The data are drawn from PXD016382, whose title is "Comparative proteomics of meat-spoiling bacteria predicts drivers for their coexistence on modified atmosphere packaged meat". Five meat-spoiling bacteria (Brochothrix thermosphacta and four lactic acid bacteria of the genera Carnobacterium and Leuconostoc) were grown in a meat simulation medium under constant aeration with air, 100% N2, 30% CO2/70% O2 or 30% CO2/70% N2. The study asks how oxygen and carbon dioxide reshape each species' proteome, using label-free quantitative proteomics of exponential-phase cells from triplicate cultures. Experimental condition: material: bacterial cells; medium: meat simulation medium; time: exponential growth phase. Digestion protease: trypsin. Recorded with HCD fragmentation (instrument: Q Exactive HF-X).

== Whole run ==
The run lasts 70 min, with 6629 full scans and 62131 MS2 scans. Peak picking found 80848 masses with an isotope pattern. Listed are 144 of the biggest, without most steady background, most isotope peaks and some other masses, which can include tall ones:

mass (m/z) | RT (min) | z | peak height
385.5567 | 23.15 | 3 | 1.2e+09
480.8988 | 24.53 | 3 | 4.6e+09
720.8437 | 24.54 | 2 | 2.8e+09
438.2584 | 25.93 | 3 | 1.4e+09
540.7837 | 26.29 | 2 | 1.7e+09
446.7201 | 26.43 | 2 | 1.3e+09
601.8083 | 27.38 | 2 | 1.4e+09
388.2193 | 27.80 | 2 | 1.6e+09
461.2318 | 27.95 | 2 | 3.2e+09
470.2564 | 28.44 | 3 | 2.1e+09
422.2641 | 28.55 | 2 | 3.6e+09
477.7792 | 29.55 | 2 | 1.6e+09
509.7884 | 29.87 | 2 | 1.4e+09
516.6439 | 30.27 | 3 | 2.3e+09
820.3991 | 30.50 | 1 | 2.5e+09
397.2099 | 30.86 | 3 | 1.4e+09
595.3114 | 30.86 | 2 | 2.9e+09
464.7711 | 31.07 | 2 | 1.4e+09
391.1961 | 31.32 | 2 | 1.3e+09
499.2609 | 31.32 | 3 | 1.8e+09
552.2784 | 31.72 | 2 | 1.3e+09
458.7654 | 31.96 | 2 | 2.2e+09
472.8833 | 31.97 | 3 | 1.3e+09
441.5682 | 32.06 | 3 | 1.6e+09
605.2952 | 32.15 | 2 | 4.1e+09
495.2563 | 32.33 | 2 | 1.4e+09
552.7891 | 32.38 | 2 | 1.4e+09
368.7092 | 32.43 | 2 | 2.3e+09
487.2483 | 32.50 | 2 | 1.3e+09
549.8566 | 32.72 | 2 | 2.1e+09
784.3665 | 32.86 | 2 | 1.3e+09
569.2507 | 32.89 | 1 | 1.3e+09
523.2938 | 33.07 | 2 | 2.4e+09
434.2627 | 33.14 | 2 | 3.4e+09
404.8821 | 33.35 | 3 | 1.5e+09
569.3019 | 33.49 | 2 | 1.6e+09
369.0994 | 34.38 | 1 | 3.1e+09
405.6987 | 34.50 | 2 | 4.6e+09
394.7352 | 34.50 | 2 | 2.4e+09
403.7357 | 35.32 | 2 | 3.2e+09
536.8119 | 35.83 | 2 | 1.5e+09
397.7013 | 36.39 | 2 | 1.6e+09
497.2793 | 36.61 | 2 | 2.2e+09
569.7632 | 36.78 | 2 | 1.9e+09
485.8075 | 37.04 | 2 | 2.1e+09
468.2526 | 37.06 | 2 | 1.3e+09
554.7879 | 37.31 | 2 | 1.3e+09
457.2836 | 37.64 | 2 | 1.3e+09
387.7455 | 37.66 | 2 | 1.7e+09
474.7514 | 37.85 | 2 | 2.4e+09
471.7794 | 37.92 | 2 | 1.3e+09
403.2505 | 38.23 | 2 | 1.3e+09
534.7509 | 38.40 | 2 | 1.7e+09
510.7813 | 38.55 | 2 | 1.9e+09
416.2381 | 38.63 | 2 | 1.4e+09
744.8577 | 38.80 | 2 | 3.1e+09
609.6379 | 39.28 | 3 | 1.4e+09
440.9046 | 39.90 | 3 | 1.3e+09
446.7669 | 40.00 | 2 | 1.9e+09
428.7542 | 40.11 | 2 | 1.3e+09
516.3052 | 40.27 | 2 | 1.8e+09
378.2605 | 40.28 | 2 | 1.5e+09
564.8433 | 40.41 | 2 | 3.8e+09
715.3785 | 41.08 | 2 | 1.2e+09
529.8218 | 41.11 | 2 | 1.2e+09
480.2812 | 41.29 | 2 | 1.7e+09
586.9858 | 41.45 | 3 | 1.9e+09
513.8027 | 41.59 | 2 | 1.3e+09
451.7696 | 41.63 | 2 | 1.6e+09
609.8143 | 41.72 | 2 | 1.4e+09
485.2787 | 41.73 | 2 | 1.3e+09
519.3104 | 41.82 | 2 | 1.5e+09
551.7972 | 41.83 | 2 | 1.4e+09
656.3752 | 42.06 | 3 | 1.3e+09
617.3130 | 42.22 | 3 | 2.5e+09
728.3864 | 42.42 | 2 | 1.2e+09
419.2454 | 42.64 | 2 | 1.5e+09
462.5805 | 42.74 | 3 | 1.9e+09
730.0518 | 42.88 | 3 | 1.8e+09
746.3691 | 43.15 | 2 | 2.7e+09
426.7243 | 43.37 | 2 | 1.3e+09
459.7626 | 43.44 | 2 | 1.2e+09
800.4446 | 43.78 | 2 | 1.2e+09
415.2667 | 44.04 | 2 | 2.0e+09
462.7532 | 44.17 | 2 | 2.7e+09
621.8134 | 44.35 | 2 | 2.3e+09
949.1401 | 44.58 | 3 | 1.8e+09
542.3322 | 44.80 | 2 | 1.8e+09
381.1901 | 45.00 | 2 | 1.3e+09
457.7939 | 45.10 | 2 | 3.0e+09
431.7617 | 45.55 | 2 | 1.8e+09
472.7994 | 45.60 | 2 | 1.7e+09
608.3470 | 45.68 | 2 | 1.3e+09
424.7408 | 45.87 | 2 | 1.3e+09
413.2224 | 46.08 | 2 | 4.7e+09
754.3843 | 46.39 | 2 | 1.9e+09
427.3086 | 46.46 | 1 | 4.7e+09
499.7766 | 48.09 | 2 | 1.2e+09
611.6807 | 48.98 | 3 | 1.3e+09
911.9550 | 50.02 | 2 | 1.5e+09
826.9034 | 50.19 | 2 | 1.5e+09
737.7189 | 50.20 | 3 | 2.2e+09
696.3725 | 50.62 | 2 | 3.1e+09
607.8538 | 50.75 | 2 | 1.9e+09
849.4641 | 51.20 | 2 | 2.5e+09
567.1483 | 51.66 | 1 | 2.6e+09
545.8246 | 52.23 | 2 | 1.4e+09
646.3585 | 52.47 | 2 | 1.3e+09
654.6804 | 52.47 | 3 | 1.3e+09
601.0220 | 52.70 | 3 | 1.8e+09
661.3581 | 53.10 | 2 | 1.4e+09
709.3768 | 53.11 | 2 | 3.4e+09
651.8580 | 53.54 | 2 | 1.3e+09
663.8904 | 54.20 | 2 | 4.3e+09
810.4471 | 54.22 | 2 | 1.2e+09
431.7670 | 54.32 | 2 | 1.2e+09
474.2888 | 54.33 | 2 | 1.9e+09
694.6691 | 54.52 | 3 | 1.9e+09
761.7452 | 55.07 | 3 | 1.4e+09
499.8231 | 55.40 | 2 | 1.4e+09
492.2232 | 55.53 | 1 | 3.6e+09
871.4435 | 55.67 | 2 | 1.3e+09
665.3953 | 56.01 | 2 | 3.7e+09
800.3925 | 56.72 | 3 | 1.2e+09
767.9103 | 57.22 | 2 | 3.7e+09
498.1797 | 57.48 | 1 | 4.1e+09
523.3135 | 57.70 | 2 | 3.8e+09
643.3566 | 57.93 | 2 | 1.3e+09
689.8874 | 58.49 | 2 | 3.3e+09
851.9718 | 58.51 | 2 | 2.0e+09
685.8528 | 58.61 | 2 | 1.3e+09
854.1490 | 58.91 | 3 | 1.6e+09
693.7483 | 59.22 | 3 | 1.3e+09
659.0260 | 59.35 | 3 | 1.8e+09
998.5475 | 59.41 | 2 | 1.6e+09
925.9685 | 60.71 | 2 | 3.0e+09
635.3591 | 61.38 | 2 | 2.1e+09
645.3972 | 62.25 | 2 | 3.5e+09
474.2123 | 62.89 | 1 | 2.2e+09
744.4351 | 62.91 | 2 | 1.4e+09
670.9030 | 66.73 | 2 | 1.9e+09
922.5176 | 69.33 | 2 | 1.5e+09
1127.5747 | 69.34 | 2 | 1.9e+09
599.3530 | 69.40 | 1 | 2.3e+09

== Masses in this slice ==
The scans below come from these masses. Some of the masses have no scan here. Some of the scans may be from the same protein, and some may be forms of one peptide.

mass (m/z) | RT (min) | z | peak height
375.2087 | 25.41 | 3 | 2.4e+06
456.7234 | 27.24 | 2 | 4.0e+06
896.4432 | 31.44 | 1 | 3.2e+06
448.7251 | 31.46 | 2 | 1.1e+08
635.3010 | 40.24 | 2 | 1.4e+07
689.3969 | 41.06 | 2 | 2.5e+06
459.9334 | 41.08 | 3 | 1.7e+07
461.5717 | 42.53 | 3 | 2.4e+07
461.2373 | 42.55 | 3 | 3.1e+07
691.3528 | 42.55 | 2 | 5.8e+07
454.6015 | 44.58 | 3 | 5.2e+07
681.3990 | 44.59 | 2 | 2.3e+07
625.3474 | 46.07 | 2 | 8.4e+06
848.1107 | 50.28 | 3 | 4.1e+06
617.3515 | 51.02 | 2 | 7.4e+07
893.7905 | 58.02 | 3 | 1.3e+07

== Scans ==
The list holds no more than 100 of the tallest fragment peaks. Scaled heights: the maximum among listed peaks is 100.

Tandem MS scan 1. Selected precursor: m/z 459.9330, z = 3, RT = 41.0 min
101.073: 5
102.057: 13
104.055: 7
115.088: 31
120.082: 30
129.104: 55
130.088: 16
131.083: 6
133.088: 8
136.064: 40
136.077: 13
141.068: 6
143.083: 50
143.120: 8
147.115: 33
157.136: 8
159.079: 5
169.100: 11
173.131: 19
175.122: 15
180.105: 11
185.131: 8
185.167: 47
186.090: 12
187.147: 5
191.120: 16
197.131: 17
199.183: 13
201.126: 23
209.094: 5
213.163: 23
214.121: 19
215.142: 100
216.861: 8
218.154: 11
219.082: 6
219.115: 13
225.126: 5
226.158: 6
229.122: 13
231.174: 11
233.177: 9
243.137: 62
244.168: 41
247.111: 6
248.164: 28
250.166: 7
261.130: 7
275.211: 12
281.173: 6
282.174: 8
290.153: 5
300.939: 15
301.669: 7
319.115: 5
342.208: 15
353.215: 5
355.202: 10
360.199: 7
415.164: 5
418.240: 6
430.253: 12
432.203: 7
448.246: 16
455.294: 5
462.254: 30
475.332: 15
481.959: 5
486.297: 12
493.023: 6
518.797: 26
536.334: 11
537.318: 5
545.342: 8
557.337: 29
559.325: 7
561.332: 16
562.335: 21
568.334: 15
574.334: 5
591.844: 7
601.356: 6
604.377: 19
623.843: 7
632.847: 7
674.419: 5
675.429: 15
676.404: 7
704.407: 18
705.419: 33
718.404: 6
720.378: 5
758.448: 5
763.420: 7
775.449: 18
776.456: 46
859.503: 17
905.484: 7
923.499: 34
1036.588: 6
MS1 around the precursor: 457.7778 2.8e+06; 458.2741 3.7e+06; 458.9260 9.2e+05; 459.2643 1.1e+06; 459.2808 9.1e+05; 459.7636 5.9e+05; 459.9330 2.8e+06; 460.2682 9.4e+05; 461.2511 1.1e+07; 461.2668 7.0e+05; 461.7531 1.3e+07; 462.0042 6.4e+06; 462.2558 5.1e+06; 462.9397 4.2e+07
Best hit: LEVIM[+15.9949]ATESLKK
Estimated confidence: 99%
Alternatives: none close
From: Protein translocase subunit SecA (secA, A0AAW9JZ44)
Explained peaks: a2 215.142, b2 243.137, y1-H2O 129.104, y7 776.456, y8 923.499, y1 147.115, y6 705.419, y8++ 462.254, y9++ 518.797, y5 604.377, y8-CH4SO 859.503, y1-NH3 130.088, b3 342.208, y10++ 568.334, y4 475.332, E immonium 102.057, y2 275.211, y8-CH4SO++ 430.253, y10-CH4SO++ 536.334, y11-H2O++ 623.843, y8-H2O 905.484, M immonium 104.055, y11++ 632.847, y10-H2O++ 559.325, int. VIM[+15.9949] 360.199, y9 1036.588, b2-H2O 225.126, b4 455.294, y7-H2O 758.448, y6++ 353.215

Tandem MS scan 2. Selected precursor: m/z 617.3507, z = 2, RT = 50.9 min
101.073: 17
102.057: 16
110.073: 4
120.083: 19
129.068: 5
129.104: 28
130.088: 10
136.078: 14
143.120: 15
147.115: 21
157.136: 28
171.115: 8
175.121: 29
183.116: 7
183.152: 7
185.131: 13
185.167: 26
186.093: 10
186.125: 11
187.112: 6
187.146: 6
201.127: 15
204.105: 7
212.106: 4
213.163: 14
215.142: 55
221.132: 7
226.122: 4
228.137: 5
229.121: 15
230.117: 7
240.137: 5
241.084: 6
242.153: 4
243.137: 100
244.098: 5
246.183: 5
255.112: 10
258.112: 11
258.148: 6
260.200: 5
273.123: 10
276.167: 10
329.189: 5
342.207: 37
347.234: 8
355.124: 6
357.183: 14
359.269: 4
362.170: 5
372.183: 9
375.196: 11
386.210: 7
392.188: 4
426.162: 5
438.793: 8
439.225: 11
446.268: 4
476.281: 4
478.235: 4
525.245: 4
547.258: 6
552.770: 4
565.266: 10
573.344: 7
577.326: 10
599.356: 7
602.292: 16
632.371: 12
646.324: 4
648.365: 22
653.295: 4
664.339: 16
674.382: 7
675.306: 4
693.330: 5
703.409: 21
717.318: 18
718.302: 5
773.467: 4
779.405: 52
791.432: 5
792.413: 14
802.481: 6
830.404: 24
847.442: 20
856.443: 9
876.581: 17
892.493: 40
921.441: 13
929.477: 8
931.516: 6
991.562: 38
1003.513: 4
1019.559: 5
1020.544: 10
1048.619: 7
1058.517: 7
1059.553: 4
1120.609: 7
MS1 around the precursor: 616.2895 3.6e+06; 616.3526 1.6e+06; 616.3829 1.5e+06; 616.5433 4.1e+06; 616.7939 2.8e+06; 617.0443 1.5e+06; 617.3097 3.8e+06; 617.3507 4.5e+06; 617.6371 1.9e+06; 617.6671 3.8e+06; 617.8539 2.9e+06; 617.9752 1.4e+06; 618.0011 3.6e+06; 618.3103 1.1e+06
Relative to scan 1, this peptide measures about 144.09 Da lighter. Recurring here: that scan's b2, b3 and y1. Moved by the same mass: scan 1's y8 to 779.405 (y7 here), y9 to 892.493 (y8 here).
Best hit: LEVIMATESLK
Estimated confidence: 99%
Alternatives: none close
From: Protein translocase subunit SecA (secA, A0AAW9JZ44)
Explained peaks: b2 243.137, a2 215.142, y7 779.405, y8 892.493, y9 991.562, b3 342.207, y1-H2O 129.104, y6 648.365, y1 147.115, E immonium 102.057, y5 577.326, y1-NH3 130.088, y3 347.234, y10 1120.609, y2 260.200, y4 476.281
Likely interfering peptide: DKFSQSVQEVASVDLAK, charge 3, m/z 617.67; its peaks: y4 446.268, b4 478.235, y6 632.371, b6 693.330, y7 703.409, y8 802.481, y9 931.516

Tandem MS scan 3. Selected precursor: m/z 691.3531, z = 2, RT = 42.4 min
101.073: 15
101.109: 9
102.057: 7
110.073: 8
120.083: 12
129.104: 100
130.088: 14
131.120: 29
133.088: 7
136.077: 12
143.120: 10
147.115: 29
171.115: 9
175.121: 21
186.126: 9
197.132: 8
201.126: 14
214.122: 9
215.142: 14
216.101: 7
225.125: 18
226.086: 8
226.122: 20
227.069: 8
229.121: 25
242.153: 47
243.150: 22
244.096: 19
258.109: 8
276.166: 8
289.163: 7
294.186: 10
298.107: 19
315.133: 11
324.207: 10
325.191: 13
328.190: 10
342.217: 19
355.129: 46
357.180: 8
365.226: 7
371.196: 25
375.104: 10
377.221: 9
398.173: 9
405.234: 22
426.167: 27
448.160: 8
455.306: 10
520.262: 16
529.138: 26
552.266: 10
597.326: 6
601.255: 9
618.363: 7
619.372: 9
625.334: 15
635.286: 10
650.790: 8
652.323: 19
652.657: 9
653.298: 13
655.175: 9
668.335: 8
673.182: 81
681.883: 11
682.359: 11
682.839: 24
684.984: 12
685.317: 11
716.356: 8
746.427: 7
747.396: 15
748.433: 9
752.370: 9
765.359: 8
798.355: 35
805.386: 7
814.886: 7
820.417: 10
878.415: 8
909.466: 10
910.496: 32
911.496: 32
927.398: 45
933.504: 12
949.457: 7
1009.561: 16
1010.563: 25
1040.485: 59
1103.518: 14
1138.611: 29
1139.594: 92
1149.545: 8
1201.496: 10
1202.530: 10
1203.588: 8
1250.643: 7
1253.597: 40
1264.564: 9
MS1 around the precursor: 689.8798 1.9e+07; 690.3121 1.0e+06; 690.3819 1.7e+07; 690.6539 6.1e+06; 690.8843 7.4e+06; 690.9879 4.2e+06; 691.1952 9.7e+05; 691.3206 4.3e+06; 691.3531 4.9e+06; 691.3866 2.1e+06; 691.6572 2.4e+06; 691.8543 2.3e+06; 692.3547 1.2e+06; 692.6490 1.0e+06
Best hit: KNVLEYDDVMR
Estimated confidence: 99%
Alternatives: none close
From: Protein translocase subunit SecA (secA, A0AAW9JZ44)
Explained peaks: y8 1040.485, y7 927.398, y10 1253.597, y6 798.355, parent-NH3++ 682.839, y3 405.234, b2 243.150, y1 175.121, b2-NH3 226.122, b3 342.217, y4 520.262, b3-NH3 325.191, Y immonium 136.077, y5 635.286, b3-H2O 324.207, b4 455.306, a1 101.109, E immonium 102.057

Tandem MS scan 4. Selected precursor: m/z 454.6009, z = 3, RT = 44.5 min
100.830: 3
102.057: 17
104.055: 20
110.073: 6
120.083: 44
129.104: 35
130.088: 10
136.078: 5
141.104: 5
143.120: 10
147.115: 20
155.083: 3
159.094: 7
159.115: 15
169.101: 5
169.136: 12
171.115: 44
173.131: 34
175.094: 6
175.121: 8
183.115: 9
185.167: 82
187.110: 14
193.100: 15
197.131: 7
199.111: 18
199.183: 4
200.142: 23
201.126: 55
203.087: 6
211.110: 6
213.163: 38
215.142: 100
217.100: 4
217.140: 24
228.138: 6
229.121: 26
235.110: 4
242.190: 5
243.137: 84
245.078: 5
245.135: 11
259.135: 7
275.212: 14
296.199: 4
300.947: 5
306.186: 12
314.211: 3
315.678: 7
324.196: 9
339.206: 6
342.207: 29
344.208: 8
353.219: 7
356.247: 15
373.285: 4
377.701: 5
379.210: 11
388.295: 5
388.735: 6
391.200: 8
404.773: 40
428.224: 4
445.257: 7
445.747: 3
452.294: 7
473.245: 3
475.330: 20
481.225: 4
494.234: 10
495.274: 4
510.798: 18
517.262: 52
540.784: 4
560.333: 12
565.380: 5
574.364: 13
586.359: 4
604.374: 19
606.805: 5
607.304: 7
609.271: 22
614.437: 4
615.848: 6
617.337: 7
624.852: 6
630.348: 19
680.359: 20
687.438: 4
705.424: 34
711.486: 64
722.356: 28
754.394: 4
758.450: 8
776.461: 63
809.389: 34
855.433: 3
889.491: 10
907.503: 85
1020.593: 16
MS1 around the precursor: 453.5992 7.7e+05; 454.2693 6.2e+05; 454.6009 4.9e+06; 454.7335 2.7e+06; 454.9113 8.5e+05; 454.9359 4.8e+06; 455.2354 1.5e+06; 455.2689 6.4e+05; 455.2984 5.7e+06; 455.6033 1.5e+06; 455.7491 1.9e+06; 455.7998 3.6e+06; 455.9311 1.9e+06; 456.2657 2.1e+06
Compared with scan 1, the neutral mass is about 16.00 Da lighter. Recurring here: scan 1's b3, y1, y2, y4, y5, y6, y6++ and y7. Moved by the same mass, divided by the ion's charge: that scan's y8 to 907.503, y9 to 1020.593, y9++ to 510.798, y10++ to 560.333, y11++ to 624.852.
Best hit: LEVIMATESLKK
Estimated confidence: 99%
Alternatives: none close
From: Protein translocase subunit SecA (secA, A0AAW9JZ44)
Explained peaks: a2 215.142, y8 907.503, b2 243.137, y7 776.461, y1-H2O 129.104, y6 705.424, b3 342.207, y4 475.330, M immonium 104.055, y1 147.115, y5 604.374, y9++ 510.798, E immonium 102.057, y9 1020.593, y2 275.212, y10++ 560.333, y1-NH3 130.088, y8-H2O 889.491, b3-H2O 324.196, y6-H2O++ 344.208, y7-H2O 758.450, y6++ 353.219, y11-H2O++ 615.848, y7++ 388.735, y11++ 624.852, y3 388.295, y5-H2O 586.359, a3 314.211

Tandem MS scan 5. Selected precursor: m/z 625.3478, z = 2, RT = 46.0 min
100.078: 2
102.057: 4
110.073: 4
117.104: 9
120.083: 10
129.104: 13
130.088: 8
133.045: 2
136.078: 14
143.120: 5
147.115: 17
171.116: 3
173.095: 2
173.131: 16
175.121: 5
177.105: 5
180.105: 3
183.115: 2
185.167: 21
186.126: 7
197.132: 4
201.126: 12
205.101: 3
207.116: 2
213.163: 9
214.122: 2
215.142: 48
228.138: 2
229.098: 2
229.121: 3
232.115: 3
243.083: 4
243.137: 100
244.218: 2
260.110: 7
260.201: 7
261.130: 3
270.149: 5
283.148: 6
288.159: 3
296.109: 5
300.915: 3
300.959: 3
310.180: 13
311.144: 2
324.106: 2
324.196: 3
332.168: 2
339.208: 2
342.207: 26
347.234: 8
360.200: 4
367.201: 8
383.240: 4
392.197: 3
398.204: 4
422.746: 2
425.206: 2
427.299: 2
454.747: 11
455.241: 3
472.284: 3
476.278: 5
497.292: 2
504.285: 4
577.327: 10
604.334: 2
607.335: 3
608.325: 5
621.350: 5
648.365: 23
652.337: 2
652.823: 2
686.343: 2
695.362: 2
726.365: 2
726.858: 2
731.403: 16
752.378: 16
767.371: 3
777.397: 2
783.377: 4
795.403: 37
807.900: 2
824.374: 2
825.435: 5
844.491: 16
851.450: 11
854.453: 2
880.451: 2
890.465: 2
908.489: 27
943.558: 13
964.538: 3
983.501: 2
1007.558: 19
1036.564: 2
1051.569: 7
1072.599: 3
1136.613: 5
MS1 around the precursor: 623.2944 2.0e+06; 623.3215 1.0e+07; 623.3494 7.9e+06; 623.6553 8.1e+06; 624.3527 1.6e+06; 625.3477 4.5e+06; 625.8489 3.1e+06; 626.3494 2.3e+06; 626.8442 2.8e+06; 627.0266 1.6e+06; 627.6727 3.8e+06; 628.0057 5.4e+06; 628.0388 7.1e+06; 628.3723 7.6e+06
Against scan 2, this peptide measures about 15.99 Da heavier. Recurring here: scan 2's b2, b3, y1, y2, y3, y4, y5 and y6. Shifted by that mass: that scan's y7 to 795.403, y8 to 908.489, y9 to 1007.558.
Best hit: LEVIM[+15.9949]ATESLK
Estimated confidence: 99%
Alternatives: none close
From: Protein translocase subunit SecA (secA, A0AAW9JZ44)
Explained peaks: b2 243.137, a2 215.142, y7 795.403, y8 908.489, b3 342.207, y6 648.365, int. VI-CO 185.167, y9 1007.558, y1 147.115, y8-CH4SO 844.491, y7-CH4SO 731.403, int. SL-CO 173.131, y9-CH4SO 943.558, y1-H2O 129.104, int. SL 201.126, y8++ 454.747, y5 577.327, int. VI 213.163, y3 347.234, y1-NH3 130.088, y2 260.201, y4 476.278, E immonium 102.057, y9++ 504.285, int. VIM[+15.9949] 360.200, y7++ 398.204, int. EV 229.121, y10-CH4SO 1072.599, int. IM[+15.9949] 261.130, y9-CH4SO++ 472.284, b3-H2O 324.196, int. IM[+15.9949]A 332.168, int. AT 173.095, int. SL-H2O 183.115, y7-H2O 777.397, y8-CH4SO++ 422.746
Likely interfering peptide: VC[+57.0215]YFTANHIDNIDYK, charge 3, m/z 624.97; its peaks: b2 260.110, y2 310.180, y3 425.206, y5 652.337, y6 767.371, y7 880.451

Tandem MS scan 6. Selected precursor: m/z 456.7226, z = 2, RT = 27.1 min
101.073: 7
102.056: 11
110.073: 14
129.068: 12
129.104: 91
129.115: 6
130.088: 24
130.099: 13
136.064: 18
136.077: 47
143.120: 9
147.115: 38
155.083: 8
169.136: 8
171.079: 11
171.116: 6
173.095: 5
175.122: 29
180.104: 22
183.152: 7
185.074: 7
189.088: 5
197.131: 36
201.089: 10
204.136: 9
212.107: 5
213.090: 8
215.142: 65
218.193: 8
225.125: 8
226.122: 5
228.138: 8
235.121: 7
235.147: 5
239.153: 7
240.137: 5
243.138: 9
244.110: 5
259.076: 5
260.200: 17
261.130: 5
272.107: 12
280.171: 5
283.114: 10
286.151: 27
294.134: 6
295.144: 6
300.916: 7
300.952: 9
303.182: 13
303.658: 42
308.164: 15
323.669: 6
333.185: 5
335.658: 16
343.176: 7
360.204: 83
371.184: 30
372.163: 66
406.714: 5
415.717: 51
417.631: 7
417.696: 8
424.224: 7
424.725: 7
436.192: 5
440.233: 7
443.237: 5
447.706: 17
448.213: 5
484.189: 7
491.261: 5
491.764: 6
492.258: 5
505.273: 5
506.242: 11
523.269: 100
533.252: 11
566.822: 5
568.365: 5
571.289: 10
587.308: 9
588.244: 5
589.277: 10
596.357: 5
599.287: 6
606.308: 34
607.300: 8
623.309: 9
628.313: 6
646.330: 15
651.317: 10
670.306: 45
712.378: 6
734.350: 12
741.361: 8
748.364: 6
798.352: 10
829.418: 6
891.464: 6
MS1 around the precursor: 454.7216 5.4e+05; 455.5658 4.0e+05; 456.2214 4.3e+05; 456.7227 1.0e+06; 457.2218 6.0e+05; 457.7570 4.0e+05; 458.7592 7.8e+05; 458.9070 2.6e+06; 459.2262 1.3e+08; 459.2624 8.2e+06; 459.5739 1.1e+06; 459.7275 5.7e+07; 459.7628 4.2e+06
Best hit: EIM[+15.9949]YGQR
Estimated confidence: 95%
Alternatives: none close
From: Protein translocase subunit SecA (secA, A0AAW9JZ44)
Explained peaks: y4 523.269, y3 360.204, b3-H2O 372.163, a2 215.142, Y immonium 136.077, y5 670.306, y5-CH4SO++ 303.658, y5-CH4SO 606.308, y1 175.122, y5++ 335.658, y2 303.182, a1 102.056, y4-NH3 506.242, b2 243.138, b2-H2O 225.125, y3-NH3 343.176, parent-CH4SO++ 424.725, Q immonium 101.073, R immonium 129.115, parent-NH3++ 448.213

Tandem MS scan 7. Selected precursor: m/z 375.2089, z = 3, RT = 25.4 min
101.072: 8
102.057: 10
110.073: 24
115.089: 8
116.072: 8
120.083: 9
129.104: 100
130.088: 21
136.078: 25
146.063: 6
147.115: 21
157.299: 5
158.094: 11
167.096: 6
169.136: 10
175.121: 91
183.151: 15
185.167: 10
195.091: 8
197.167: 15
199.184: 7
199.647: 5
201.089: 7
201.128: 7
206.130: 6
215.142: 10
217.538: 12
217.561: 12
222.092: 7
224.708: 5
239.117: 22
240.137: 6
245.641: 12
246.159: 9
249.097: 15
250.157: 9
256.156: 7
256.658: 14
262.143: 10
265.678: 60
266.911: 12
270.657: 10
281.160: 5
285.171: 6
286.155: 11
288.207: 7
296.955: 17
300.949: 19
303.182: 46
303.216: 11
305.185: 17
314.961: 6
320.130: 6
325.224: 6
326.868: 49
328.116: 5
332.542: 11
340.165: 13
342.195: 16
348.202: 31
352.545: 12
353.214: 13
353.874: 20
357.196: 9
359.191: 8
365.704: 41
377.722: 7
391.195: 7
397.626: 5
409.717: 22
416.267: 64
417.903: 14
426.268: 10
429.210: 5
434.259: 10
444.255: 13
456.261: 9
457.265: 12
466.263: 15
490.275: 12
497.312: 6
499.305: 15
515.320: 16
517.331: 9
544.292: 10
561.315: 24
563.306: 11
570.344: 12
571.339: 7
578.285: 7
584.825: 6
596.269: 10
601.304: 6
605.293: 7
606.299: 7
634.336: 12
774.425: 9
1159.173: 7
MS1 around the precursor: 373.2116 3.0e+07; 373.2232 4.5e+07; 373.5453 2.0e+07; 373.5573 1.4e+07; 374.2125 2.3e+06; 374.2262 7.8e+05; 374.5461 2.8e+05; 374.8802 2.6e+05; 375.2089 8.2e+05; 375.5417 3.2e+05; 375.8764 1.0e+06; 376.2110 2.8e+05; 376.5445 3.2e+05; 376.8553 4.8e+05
Best hit: KITM[+15.9949]AM[+15.9949]IQR
Estimated confidence: 99%
Alternatives: none close
From: Protein translocase subunit SecA (secA, A0AAW9JZ44)
Explained peaks: y1 175.121, y3 416.267, y2 303.182, b5 561.315, parent-CH4SO+++ 353.874, y4-CH4SO 499.305, b4++ 245.641, y5-CH4SO 570.344, y5 634.336, b4 490.275, y2-NH3 286.155, y4 563.306, y1-NH3 158.094, b5-NH3 544.292, Q immonium 101.072, y6-CH4SO++ 359.191, y6++ 391.195, b3-H2O 325.224, y2-H2O 285.171, int. TM[+15.9949]A 320.130, b5-CH4SO 497.312, b5++ 281.160

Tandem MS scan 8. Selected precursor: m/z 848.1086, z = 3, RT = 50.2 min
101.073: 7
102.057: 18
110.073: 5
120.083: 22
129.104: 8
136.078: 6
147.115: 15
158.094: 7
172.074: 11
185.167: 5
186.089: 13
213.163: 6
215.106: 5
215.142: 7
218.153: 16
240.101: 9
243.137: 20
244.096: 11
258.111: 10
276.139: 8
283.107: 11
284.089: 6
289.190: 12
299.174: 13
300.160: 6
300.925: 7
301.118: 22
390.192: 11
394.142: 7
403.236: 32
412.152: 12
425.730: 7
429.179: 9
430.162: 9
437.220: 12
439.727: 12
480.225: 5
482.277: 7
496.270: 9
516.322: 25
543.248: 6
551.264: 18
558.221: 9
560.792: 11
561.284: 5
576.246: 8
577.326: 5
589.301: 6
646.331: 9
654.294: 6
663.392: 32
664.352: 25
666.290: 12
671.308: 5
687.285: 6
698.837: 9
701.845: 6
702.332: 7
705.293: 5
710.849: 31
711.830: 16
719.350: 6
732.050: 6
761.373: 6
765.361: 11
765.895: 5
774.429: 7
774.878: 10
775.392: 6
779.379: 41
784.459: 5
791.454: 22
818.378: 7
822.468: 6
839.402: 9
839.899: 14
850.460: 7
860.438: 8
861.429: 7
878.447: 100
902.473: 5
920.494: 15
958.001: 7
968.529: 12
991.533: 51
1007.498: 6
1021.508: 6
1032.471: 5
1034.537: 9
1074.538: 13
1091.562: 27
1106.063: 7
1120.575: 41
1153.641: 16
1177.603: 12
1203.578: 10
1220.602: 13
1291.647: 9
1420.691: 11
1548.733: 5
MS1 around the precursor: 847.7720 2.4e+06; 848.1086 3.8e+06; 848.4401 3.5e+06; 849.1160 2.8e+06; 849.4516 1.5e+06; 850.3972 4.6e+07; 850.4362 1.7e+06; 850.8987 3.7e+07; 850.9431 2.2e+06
Best hit: unknown

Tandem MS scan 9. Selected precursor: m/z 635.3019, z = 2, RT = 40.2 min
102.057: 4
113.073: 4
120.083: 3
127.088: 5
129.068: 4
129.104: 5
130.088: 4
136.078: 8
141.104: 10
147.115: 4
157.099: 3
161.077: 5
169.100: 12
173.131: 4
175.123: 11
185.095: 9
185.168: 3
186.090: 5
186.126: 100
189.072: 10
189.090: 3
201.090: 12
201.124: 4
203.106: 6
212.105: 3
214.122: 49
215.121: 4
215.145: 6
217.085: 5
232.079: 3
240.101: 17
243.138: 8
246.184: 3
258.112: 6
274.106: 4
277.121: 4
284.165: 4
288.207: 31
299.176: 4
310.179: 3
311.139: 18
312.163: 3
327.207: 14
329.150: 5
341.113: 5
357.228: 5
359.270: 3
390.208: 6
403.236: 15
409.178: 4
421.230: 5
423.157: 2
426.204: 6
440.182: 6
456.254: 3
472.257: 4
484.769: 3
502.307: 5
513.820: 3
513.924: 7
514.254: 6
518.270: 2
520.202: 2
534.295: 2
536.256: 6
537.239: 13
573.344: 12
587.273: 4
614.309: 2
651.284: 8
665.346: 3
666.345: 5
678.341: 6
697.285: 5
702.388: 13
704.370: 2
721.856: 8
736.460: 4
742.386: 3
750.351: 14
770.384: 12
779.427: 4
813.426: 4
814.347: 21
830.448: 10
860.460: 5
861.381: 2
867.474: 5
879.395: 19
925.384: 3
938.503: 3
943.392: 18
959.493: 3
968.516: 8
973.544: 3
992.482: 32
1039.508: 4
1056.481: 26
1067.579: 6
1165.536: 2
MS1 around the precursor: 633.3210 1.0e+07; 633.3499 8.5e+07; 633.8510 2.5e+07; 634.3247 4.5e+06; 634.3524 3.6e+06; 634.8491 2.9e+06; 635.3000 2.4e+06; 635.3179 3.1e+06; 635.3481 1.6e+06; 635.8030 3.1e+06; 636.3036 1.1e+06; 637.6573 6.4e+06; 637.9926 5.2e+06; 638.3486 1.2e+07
Best hit: NVLEYDDVM[+15.9949]R
Estimated confidence: 99%
Alternatives: none close
From: Protein translocase subunit SecA (secA, A0AAW9JZ44)
Explained peaks: a2 186.126, b2 214.122, y8-CH4SO 992.482, y8 1056.481, y6 814.347, y7-CH4SO 879.395, y7 943.392, b3 327.207, y6-CH4SO 750.351, y1 175.123, y5 651.284, Y immonium 136.078, y4 536.256, y3 421.230, y3-CH4SO 357.228, y4-CH4SO 472.257, E immonium 102.057, y7-H2O 925.384, b3-NH3 310.179, b4 456.254

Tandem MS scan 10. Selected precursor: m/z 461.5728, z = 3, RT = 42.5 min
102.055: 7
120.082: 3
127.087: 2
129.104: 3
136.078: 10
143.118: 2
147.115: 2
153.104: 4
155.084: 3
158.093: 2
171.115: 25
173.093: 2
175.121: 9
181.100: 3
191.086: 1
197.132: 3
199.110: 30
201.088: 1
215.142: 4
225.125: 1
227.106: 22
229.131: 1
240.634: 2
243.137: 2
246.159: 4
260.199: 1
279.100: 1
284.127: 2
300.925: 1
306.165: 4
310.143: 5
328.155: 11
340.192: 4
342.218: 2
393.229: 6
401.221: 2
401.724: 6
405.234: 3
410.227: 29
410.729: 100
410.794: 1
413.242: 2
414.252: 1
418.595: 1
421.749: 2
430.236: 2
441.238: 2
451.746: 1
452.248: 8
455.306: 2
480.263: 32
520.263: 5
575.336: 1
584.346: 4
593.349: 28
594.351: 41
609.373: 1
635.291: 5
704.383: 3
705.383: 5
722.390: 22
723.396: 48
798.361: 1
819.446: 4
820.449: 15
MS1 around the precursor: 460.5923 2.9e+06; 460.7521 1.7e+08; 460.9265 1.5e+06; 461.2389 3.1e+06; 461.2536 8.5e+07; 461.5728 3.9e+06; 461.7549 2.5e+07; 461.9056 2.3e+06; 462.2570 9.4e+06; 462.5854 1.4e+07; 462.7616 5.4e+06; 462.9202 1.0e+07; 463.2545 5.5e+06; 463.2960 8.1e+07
Best hit: KNVLEYDDVMR selected as M+1
Estimated confidence: 90%
Alternatives: none close
From: Protein translocase subunit SecA (secA, A0AAW9JZ44)
Explained peaks: Y immonium 136.078, y1 175.121, E immonium 102.055, y4 520.263, y5 635.291, b5 584.346, y2 306.165, y3 405.234, b3 342.218, b4 455.306, y1-NH3 158.093, y6 798.361

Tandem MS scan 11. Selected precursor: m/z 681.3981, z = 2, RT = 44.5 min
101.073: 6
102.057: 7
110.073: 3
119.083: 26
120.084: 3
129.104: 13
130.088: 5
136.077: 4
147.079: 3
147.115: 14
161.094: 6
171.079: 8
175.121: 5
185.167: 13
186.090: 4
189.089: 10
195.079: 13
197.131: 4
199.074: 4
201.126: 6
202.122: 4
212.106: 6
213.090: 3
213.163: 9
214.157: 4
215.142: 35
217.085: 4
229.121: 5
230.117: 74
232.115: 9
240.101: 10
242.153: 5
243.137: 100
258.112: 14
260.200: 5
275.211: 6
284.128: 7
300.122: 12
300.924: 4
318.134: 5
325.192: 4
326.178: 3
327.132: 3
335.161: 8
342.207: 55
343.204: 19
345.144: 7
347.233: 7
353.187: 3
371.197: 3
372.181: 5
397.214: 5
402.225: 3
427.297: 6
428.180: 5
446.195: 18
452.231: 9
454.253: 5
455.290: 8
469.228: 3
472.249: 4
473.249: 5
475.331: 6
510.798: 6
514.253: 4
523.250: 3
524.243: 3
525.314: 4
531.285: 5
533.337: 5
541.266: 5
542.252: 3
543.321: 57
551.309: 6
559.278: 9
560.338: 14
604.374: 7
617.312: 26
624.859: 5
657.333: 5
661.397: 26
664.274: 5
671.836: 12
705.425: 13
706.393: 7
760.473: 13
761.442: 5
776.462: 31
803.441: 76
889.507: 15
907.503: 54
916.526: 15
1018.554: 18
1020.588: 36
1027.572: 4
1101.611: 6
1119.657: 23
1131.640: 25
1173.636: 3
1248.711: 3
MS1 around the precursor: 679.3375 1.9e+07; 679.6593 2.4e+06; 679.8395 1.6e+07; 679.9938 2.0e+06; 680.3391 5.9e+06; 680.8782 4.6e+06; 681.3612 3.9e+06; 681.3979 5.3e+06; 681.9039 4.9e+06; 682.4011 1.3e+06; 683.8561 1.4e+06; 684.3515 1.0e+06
Same neutral mass as scan 4, at another charge and at about the same time. The peaks in common include scan 4's y5, y6, y7, y8, y9, y9++, y10++ and y11++.
Best hit: LEVIMATESLKK
Estimated confidence: 99%
Alternatives: none close
From: Protein translocase subunit SecA (secA, A0AAW9JZ44)
Explained peaks: b2 243.137, b3 342.207, y8 907.503, y9 1020.588, a2 215.142, y7 776.462, y10 1119.657, y1 147.115, y10++ 560.338, y1-H2O 129.104, y6 705.425, int. TES-H2O 300.122, b4 455.290, y5 604.374, E immonium 102.057, a4 427.297, y9++ 510.798, y2 275.211, y4 475.331, int. TES 318.134, y1-NH3 130.088, int. EVIM 473.249, y8++ 454.253, y11++ 624.859, y11 1248.711

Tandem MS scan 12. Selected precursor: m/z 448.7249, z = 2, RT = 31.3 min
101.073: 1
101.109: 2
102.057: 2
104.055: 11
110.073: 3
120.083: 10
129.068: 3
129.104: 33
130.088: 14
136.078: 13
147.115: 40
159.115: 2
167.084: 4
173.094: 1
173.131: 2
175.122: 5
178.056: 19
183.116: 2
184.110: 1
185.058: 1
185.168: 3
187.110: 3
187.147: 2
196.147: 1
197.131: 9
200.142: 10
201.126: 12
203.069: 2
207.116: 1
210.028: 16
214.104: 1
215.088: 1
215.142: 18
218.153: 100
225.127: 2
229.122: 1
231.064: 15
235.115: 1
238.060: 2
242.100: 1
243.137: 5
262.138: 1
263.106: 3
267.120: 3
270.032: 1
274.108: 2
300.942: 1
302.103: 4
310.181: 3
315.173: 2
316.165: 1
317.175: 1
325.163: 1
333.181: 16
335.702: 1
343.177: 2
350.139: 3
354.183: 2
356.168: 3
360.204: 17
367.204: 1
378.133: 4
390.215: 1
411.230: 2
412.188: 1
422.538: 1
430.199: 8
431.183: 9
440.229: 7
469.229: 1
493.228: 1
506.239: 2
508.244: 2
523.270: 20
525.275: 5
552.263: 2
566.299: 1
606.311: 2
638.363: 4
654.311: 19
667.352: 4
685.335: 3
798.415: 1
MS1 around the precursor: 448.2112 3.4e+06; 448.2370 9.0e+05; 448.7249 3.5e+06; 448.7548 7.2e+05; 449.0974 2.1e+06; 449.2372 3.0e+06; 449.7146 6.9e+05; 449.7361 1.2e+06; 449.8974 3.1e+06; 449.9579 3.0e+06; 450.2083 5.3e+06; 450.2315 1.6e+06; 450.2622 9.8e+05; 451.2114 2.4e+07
Relative to scan 6, this peptide measures about 16.00 Da lighter. Recurring here: scan 6's b2, y1, y3 and y4. Moved by the same mass: that scan's y5 to 654.311.
Best hit: EIMYGQR
Estimated confidence: 90%
Alternatives: none close
From: Protein translocase subunit SecA (secA, A0AAW9JZ44)
Explained peaks: y4 523.270, y5 654.311, a2 215.142, y3 360.204, Y immonium 136.078, M immonium 104.055, y1 175.122, b2 243.137, b3-H2O 356.168, a1 102.057, y3-NH3 343.177, b2-H2O 225.127, y4-NH3 506.239, Q immonium 101.073, y4++ 262.138

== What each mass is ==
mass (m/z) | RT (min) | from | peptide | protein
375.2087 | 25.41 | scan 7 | KITM[+15.9949]AM[+15.9949]IQR | secA
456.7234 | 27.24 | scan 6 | EIM[+15.9949]YGQR | secA
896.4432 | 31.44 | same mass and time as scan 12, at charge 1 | EIMYGQR | secA
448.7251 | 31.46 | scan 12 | EIMYGQR | secA
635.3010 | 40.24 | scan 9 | NVLEYDDVM[+15.9949]R | secA
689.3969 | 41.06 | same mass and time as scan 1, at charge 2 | LEVIM[+15.9949]ATESLKK | secA
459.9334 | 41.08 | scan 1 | LEVIM[+15.9949]ATESLKK | secA
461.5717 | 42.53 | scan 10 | KNVLEYDDVMR selected as M+1 | secA
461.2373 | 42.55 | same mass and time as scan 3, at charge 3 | KNVLEYDDVMR | secA
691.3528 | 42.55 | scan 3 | KNVLEYDDVMR | secA
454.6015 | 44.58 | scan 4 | LEVIMATESLKK | secA
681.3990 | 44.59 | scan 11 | LEVIMATESLKK | secA
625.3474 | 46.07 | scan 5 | LEVIM[+15.9949]ATESLK | secA
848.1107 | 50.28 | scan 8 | not assigned | -
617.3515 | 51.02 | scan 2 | LEVIMATESLK | secA
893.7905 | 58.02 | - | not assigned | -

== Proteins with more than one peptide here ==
- Scans 1, 2, 3, 4, 5, 6, 7, 9, 10, 11 and 12: 6 peptides of Protein translocase subunit SecA (secA, A0AAW9JZ44). These scans cover residues 595-605 and 609-635 of its 839 residues.